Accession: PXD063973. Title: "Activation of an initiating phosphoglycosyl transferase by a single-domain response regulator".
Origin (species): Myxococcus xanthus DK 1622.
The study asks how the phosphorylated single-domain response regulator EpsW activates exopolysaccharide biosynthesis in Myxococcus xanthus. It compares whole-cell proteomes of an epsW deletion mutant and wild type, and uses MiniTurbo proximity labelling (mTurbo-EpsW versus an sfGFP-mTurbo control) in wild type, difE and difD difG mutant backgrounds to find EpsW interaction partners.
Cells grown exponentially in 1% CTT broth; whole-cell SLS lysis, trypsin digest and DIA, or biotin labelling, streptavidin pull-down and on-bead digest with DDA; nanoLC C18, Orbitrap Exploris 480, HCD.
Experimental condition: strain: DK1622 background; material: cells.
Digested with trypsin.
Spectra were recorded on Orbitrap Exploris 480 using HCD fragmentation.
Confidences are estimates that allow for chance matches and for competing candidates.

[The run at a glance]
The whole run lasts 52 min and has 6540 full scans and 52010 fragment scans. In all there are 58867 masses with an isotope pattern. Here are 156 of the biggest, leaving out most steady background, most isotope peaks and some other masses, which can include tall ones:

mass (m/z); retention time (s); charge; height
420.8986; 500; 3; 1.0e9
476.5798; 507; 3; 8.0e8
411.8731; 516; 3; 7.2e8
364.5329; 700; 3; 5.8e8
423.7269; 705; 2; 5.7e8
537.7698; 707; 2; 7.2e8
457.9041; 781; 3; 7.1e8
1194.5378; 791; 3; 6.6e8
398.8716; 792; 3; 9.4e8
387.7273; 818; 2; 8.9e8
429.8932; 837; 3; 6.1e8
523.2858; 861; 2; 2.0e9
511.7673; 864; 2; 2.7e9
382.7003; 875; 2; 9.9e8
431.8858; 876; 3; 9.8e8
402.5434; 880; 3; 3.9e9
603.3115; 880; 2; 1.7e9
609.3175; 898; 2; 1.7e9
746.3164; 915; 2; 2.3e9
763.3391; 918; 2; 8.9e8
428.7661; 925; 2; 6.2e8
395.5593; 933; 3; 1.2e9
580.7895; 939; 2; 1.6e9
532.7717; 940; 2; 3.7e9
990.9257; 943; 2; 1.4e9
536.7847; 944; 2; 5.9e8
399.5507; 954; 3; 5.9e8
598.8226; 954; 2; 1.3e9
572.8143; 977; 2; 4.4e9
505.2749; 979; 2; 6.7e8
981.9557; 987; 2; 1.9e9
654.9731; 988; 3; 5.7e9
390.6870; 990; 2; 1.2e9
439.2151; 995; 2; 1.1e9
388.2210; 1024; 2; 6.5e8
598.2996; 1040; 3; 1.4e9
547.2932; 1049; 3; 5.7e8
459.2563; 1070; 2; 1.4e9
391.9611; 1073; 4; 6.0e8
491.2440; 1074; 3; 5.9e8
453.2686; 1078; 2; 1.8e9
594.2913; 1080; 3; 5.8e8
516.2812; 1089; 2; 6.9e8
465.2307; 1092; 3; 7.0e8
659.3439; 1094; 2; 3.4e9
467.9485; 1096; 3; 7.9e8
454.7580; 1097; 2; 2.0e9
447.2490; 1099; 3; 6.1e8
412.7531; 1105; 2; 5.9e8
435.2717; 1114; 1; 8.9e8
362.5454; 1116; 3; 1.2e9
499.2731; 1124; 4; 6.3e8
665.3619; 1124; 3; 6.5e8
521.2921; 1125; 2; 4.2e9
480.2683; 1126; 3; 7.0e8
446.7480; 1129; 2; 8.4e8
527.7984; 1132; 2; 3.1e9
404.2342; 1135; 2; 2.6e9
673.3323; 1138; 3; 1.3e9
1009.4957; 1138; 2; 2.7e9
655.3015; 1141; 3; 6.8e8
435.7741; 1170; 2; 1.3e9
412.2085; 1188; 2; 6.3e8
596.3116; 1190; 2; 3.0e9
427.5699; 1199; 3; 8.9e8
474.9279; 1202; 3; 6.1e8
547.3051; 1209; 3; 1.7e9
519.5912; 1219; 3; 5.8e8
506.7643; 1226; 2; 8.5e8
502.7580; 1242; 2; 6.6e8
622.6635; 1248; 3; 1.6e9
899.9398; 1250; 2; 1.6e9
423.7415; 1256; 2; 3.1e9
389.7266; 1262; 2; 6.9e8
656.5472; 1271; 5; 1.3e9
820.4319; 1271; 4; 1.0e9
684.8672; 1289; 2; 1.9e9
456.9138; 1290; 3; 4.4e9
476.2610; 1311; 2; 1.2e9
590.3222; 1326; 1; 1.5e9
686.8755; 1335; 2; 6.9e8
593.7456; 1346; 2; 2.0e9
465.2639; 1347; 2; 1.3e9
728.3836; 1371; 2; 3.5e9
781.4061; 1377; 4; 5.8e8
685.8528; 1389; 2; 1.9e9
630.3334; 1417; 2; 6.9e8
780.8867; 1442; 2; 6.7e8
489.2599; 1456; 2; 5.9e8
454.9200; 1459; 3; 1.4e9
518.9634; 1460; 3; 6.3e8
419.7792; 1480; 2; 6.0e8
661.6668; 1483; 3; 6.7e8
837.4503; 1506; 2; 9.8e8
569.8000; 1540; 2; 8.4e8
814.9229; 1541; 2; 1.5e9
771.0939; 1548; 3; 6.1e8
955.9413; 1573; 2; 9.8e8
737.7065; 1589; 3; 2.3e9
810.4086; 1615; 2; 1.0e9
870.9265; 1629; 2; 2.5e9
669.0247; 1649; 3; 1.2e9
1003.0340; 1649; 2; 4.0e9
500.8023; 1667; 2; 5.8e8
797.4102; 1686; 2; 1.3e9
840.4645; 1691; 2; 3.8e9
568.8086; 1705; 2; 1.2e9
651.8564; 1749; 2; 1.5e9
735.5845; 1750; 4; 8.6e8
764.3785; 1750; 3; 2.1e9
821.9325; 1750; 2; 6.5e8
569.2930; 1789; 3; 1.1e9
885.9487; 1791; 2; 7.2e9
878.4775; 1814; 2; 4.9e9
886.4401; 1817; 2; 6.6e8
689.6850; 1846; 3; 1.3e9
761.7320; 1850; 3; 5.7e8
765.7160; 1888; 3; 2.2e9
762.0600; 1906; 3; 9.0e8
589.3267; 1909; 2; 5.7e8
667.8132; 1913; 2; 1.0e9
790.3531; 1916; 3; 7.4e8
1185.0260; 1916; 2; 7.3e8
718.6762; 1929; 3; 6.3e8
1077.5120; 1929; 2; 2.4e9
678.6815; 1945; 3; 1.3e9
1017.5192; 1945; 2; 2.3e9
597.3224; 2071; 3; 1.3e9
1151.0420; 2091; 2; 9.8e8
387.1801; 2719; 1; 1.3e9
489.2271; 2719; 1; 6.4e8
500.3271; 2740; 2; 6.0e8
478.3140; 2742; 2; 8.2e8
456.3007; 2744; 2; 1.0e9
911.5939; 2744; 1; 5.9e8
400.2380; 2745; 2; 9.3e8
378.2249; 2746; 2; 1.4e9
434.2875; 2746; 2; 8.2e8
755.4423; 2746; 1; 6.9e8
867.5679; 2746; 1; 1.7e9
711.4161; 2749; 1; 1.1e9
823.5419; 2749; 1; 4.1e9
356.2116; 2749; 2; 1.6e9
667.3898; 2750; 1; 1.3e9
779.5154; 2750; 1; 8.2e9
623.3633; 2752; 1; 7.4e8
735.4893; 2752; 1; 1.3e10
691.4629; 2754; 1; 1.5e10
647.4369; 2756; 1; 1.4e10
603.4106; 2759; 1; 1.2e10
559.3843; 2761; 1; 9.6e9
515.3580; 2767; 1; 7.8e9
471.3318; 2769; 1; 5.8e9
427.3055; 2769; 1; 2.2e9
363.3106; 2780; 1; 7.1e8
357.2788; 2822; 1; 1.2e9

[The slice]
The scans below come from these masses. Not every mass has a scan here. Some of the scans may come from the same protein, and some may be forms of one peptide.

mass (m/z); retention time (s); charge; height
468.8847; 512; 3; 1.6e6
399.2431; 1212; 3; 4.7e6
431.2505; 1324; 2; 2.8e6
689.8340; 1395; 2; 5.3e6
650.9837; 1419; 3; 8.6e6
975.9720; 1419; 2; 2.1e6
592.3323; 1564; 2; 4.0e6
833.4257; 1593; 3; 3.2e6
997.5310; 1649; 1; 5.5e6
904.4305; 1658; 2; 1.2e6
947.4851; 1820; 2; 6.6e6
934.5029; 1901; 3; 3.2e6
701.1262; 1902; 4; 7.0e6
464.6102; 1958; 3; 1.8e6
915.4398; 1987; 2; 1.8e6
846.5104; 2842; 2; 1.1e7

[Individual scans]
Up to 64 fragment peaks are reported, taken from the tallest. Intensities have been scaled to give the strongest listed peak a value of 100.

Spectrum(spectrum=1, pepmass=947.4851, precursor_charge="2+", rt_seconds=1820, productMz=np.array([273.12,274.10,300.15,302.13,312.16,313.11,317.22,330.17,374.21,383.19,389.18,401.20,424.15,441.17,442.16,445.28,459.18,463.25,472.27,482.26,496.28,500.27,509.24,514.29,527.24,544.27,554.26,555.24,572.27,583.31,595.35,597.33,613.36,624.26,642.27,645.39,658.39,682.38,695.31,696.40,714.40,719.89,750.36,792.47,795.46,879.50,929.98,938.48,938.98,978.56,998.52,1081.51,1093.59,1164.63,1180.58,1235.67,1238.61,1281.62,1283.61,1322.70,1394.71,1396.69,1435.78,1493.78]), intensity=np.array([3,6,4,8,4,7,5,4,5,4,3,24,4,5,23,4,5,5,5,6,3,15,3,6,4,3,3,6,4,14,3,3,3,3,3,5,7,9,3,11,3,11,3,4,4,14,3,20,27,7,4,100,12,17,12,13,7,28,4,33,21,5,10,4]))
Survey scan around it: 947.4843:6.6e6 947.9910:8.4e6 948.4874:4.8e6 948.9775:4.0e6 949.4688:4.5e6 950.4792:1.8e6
Top hit: QGSGEISAADVSFSLQGIK
P(correct): 99%
Ion assignments: b3 273.12 | internal SGE 274.10 | internal GEI 300.15 | internal DVS 302.13 | b4-NH3 313.11 | y3 317.22 | internal EISA 401.20 | b5-H2O 441.17 | b5-NH3 442.16 | y4 445.28 | b5 459.18 | a6 544.27 | b6-H2O 554.26 | b6-NH3 555.24 | b6 572.27 | b7-NH3 642.27 | y6 645.39 | y8 879.50 | precursor-H2O++ 938.48 | precursor-NH3++ 938.98 | y9 978.56 | y10 1093.59 | y11 1164.63 | y12 1235.67 | y13 1322.70 | y14 1435.78

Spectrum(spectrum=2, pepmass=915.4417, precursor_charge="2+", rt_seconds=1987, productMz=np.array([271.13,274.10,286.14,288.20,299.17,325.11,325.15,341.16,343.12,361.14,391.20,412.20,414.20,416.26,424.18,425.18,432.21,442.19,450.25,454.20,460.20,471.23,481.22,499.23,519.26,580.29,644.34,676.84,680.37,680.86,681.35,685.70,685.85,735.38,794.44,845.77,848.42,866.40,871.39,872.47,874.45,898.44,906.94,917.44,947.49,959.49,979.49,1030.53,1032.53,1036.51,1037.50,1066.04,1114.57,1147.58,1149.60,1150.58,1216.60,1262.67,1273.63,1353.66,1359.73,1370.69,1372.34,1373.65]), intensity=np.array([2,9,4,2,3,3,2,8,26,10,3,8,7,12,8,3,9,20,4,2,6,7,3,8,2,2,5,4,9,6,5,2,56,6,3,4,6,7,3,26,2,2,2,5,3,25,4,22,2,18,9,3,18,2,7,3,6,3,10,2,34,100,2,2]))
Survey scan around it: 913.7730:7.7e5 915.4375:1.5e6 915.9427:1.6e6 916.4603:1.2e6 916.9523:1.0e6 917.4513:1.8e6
Top hit: SEGSVPGWASPMLDGALR
P(correct): 99%
Ion assignments: b3 274.10 | y2 288.20 | internal PGW 341.16 | b4-H2O 343.12 | b4 361.14 | internal PGWA 412.20 | y4 416.26 | a5 432.21 | b5-H2O 442.19 | b5 460.20 | internal PGWAS 499.23 | y13-H2O++ 676.84 | y13++ 685.85 | y14++ 735.38 | b9 871.39 | y8 872.47 | precursor-NH3++ 906.94 | y9 959.49 | y10 1030.53 | y11 1216.60 | y12 1273.63 | y13-NH3 1353.66 | y13 1370.69
Probably mixed in: GDIGQPLLGLSEAEFQR [z=2] - b3 286.14 | y3 450.25 | b7 681.35 | b8 794.44 | y7 866.40 | y8 979.49 | y11 1262.67 | y12 1359.73

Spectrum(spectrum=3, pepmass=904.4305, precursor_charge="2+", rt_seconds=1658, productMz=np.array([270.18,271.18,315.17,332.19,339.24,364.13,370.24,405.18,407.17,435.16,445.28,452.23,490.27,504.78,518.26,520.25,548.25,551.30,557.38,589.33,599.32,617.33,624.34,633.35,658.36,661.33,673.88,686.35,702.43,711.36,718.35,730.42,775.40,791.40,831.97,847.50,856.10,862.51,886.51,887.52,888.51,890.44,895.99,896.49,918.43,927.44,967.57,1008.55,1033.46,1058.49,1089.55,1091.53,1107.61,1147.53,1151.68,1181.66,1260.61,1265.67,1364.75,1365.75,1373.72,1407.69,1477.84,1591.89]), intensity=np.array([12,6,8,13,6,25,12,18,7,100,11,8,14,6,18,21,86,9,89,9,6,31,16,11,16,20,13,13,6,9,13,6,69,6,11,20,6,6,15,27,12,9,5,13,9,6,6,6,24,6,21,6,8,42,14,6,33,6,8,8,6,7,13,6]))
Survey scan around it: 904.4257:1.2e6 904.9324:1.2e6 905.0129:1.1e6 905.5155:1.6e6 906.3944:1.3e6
Top hit: unidentified

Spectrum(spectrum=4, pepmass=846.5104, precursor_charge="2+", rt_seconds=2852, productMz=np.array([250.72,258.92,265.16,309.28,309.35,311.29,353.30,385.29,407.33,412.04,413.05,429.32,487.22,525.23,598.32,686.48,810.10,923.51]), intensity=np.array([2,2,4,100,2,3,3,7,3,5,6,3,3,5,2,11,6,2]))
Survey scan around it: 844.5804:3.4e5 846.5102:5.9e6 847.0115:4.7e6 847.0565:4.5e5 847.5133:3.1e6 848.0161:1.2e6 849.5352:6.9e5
Top hit: no peptide assigned

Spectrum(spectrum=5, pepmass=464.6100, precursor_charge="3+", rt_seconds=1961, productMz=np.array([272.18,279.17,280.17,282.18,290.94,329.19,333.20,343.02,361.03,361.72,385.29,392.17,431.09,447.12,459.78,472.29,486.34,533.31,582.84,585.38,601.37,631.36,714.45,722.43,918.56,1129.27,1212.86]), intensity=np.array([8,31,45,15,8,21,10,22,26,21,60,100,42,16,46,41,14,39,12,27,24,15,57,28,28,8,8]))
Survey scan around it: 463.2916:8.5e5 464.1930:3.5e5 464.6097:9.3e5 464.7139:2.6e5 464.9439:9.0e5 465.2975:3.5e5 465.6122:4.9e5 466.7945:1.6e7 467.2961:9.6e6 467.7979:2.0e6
Top hit: LNVFPVHLPSLR
P(correct): 99%
Ion assignments: y6++ 361.72 | y8++ 459.78 | y4 472.29 | y9++ 533.31 | y10++ 582.84 | y5 585.38 | y11-NH3++ 631.36 | y6 722.43 | y8 918.56

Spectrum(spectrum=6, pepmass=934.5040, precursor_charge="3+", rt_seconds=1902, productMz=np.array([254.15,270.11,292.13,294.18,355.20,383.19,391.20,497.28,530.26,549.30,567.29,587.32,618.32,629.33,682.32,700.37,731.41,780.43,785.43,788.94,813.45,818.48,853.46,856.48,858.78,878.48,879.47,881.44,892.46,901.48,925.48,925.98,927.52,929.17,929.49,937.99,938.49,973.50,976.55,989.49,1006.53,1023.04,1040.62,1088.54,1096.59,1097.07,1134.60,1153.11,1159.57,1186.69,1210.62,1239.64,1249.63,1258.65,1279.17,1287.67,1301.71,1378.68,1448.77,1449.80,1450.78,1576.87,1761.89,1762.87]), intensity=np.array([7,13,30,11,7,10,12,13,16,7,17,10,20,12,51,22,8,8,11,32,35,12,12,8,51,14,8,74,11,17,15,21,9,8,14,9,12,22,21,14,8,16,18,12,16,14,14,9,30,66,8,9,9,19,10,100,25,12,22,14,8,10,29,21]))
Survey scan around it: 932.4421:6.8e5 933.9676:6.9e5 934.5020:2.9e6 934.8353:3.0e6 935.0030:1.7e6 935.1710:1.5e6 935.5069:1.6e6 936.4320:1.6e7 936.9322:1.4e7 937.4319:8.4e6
Top hit: VKPGDLFVAIPGTKEDGAQFIGEAVSR
P(correct): 90%
Ion assignments: internal PGD 270.11 | internal PGDL 383.19 | b5 497.28 | y6 618.32 | internal PGDLFV 629.33 | y7 731.41 | b8 856.48 | y25+++ 858.78 | y8 878.48 | y17++ 881.44 | y26+++ 901.48 | b9 927.52 | y18++ 937.99 | y18++ iso1 938.49 | y19++ 973.50 | y9-NH3 989.49 | y9 1006.53 | y20++ 1023.04 | b10 1040.62 | y21++ 1096.59 | y11 1134.60 | y22++ 1153.11 | y23++ 1210.62 | y12 1249.63 | y25-NH3++ 1279.17 | y25++ 1287.67 | y13 1378.68 | y17 1761.89
Probably mixed in: YQKFDPIGTGPLGTVFK [z=2] - b2 292.13 | y2 294.18 | b4 567.29 | b5 682.32 | y8 818.48 | b7 892.46 | y10 976.55 | y12 1186.69 | y13 1301.71 | y15 1576.87

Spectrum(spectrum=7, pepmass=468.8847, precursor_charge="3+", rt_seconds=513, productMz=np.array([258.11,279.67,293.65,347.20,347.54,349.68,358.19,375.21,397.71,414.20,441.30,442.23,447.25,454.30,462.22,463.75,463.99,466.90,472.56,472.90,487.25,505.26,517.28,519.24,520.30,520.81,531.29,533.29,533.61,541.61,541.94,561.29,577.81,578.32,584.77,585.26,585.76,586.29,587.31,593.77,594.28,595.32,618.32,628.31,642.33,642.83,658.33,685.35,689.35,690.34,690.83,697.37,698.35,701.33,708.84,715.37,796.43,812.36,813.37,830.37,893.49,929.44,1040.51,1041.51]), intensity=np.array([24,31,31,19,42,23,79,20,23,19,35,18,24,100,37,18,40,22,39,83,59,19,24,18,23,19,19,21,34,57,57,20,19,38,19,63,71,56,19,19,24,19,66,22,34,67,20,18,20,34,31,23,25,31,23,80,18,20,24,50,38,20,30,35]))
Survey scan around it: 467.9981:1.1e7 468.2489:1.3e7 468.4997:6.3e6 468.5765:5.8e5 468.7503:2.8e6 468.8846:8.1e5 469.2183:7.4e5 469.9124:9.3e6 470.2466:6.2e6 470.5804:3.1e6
Top hit: GHETYQQVGEEK
P(correct): 90%
Ion assignments: y4 462.22 | y5 561.29 | y6 689.35

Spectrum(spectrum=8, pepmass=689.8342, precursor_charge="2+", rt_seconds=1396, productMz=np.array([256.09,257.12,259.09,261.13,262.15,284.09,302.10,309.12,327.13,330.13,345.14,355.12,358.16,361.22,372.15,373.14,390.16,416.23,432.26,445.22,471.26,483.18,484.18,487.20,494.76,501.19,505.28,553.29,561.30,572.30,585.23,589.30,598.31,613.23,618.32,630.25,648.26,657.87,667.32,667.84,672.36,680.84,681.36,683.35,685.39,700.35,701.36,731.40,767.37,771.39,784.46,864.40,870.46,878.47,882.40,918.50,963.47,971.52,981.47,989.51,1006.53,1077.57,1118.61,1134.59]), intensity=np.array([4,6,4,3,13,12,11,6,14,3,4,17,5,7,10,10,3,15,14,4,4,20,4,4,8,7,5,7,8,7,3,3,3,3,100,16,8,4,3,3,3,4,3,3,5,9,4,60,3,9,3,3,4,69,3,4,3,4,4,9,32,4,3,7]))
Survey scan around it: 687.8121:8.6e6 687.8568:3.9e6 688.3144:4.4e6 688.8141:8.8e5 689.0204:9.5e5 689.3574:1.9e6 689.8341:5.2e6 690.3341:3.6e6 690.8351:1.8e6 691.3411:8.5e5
Compared with scan 6, the neutral mass is about 1422.84 Da lighter. The peaks in common include that scan's y6, y7, y8, y9 and y11.
Top hit: EDGAQFIGEAVSR
P(correct): 99%
Ion assignments: internal GAQ 257.12 | y2 262.15 | b3-H2O 284.09 | b3 302.10 | a4 345.14 | b4-H2O 355.12 | y3 361.22 | internal DGAQ 372.15 | b4 373.14 | y4 432.26 | b5-H2O 483.18 | y9-H2O++ 494.76 | b5 501.19 | y5 561.30 | y6 618.32 | b6-H2O 630.25 | b6 648.26 | precursor-H2O++ 680.84 | y7 731.40 | y8 878.47 | y9-NH3 989.51 | y9 1006.53 | y10 1077.57 | y11 1134.59

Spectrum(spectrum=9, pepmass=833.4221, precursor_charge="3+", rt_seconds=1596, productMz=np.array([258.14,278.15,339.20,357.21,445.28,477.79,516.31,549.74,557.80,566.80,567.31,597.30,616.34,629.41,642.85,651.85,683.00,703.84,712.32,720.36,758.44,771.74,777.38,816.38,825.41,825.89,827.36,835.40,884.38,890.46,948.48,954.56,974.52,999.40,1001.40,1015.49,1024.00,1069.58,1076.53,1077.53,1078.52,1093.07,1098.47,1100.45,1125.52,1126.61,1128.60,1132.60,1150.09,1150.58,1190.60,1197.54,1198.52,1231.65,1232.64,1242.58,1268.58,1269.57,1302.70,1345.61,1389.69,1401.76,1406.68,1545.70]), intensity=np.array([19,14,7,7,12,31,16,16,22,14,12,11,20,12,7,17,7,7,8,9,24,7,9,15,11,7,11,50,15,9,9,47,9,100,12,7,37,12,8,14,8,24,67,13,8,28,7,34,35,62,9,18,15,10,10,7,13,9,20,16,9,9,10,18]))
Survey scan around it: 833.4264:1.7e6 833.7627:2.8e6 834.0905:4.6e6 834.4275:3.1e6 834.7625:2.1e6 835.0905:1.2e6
Top hit: KLFAENLSATGVAVVNGDDTYASR
P(correct): 90%
Ion assignments: b11-H2O++ 557.80 | b11++ 566.80 | y5 597.30 | b12++ 616.34 | b13-H2O++ 642.85 | b13++ 651.85 | y14-NH3++ 703.84 | y6 712.32 | y7 827.36 | y8 884.38 | b9 974.52 | b11 1132.60 | b12 1231.65 | b12 iso1 1232.64 | b13 1302.70 | b14 1401.76 | y14-NH3 1406.68

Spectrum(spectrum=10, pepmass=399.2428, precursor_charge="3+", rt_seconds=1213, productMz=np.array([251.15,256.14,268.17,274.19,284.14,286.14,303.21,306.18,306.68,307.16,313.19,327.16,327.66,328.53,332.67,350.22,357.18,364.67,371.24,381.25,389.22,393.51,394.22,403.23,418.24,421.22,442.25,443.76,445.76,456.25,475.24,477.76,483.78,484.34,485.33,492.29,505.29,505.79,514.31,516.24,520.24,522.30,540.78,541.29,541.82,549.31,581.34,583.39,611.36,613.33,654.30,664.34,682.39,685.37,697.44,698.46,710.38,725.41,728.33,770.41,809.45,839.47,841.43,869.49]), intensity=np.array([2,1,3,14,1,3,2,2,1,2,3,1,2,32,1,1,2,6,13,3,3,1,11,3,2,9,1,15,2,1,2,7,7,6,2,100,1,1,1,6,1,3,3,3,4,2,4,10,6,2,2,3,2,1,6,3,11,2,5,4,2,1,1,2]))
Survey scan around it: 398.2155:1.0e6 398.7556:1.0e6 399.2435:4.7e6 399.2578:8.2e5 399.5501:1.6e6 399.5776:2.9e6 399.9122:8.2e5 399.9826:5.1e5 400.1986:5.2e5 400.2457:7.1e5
Top hit: LVPVLRDEVR
P(correct): 99%
Ion assignments: y2 274.19 | y8+++ 328.53 | y6++ 394.22 | y3 403.23 | y7++ 443.76 | y8-NH3++ 483.78 | y8++ 492.29 | y9++ 541.82 | internal PVLRD 581.34 | internal PVLRDE 710.38 | y6-NH3 770.41 | y7-NH3 869.49

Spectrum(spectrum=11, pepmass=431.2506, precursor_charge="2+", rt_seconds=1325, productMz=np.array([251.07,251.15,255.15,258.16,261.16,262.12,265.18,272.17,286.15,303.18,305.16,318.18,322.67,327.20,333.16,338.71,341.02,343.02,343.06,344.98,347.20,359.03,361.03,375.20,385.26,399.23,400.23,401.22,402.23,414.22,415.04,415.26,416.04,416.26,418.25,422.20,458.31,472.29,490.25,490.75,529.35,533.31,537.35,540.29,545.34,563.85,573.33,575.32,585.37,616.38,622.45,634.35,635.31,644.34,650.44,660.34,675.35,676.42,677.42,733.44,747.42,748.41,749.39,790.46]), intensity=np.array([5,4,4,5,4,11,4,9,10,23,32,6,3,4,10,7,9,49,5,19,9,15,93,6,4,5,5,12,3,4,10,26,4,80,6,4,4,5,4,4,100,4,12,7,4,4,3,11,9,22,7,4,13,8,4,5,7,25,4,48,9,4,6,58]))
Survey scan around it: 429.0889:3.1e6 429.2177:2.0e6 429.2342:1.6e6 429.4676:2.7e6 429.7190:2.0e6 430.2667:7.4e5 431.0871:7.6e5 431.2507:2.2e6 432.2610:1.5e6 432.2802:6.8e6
Top hit: AGGFLLQR
P(correct): 99%
Ion assignments: internal FL 261.16 | internal GGF 262.12 | y4++ 265.18 | y2-NH3 286.15 | y2 303.18 | a4 305.16 | internal GFL 318.18 | b4 333.16 | y5++ 338.71 | internal GGFL 375.20 | y3-NH3 399.23 | y3 416.26 | y4 529.35 | y5 676.42 | y6 733.44 | y7 790.46

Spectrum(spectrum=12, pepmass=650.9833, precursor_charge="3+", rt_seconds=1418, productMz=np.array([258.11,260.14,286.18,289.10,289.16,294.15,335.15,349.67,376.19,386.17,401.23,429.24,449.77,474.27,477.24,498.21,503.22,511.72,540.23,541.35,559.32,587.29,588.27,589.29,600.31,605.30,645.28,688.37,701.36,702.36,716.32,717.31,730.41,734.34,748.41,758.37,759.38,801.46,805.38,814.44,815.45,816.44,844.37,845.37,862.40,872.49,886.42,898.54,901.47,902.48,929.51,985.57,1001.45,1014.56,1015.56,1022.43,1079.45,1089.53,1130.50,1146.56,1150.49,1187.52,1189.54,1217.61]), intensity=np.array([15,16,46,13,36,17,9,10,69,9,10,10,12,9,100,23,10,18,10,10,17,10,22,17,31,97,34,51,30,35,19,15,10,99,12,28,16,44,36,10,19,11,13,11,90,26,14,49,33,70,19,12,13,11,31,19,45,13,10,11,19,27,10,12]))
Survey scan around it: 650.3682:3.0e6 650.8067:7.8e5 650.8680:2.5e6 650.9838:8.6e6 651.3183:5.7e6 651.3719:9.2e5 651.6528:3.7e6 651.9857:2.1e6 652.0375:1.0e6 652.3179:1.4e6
Top hit: MKLTDVLAGC(+57.02)GAEQTSGGR
P(correct): 99%
Ion assignments: internal EQ 258.11 | b2 260.14 | internal AGC(+57.02) 289.10 | y3 289.16 | y6-H2O++ 294.15 | y4 376.19 | internal GAEQ 386.17 | b7++ 401.23 | internal LTDV 429.24 | b4 474.27 | y5 477.24 | y10++ 511.72 | y11++ 540.23 | y6-H2O 587.29 | y6-NH3 588.27 | y6 605.30 | b6 688.37 | y7-NH3 717.31 | y7 734.34 | b7 801.46 | y8 805.38 | y9-NH3 845.37 | y9 862.40 | b8 872.49 | b9 929.51 | y10 1022.43 | y11 1079.45 | b10 1089.53 | b11 1146.56 | y12 1150.49 | b12 1217.61
Probably mixed in: IGEDQLFYC(+57.02)R [z=2] - y2 335.15 | y3 498.21 | y5 758.37 | y6 886.42 | y7 1001.45 | y9 1187.52

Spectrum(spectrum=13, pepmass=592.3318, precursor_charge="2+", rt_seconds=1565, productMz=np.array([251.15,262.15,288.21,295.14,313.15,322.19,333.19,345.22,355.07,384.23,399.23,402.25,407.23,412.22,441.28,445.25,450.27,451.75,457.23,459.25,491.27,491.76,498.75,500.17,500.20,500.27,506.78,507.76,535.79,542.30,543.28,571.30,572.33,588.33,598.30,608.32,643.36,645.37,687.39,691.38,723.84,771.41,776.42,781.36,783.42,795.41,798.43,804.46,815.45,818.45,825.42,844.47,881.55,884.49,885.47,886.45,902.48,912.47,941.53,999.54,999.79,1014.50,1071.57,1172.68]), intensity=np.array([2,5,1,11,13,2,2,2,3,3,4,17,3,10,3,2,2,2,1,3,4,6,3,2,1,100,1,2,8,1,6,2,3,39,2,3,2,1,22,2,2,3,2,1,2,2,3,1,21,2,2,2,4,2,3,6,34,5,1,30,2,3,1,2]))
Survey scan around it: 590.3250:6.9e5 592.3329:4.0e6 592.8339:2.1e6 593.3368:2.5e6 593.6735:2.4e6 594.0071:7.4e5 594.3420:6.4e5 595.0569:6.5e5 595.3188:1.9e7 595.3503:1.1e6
Top hit: LAPSQVWGGIR
P(correct): 99%
Ion assignments: y2 288.21 | internal PSQ-H2O 295.14 | internal PSQ 313.15 | y3 345.22 | y4 402.25 | internal PSQV 412.22 | y8++ 451.75 | y9-H2O++ 491.27 | y9-NH3++ 491.76 | y9++ 500.27 | y10++ 535.79 | y5-NH3 571.30 | y5 588.33 | internal PSQVW 598.30 | y6 687.39 | y7-NH3 798.43 | y7 815.45 | y8 902.48 | y9 999.54

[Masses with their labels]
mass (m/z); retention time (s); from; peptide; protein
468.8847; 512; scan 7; GHETYQQVGEEK; murE
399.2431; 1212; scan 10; LVPVLRDEVR; ARG and Rhodanese-Phosphatase-superfamily-associated domain-containing protein (Q1D798)
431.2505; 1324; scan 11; AGGFLLQR; ARG and Rhodanese-Phosphatase-superfamily-associated domain-containing protein (Q1D798)
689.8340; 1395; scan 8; EDGAQFIGEAVSR; murE
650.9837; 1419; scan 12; MKLTDVLAGC(+57.02)GAEQTSGGR; murE
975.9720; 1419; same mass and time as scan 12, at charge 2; MKLTDVLAGC(+57.02)GAEQTSGGR; murE
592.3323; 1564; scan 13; LAPSQVWGGIR; ARG and Rhodanese-Phosphatase-superfamily-associated domain-containing protein (Q1D798)
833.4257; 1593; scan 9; KLFAENLSATGVAVVNGDDTYASR; murE
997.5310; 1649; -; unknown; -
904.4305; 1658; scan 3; unknown; -
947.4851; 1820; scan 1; QGSGEISAADVSFSLQGIK; murE
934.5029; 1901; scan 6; VKPGDLFVAIPGTKEDGAQFIGEAVSR; murE
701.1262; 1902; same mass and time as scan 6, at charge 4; VKPGDLFVAIPGTKEDGAQFIGEAVSR; murE
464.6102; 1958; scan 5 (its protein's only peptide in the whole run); LNVFPVHLPSLR; Sigma-54 dependent DNA-binding response regulator (Q1D6V8) (rests on one peptide)
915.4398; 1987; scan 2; SEGSVPGWASPMLDGALR; ARG and Rhodanese-Phosphatase-superfamily-associated domain-containing protein (Q1D798)
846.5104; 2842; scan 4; unknown; -

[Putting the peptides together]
- Scans 1, 6, 7, 8, 9 and 12: 6 peptides of UDP-N-acetylmuramoyl-L-alanyl-D-glutamate--2,6-diaminopimelate ligase (murE, Q1D0S5). These scans cover residues 1-19, 34-60, 221-244, 262-280 and 477-488 of its 507 residues.
- Scans 2, 10, 11 and 13: 4 peptides of ARG and Rhodanese-Phosphatase-superfamily-associated domain-containing protein (MXAN_3276, Q1D798). These scans cover residues 17-37, 162-179 and 288-295 of its 389 residues.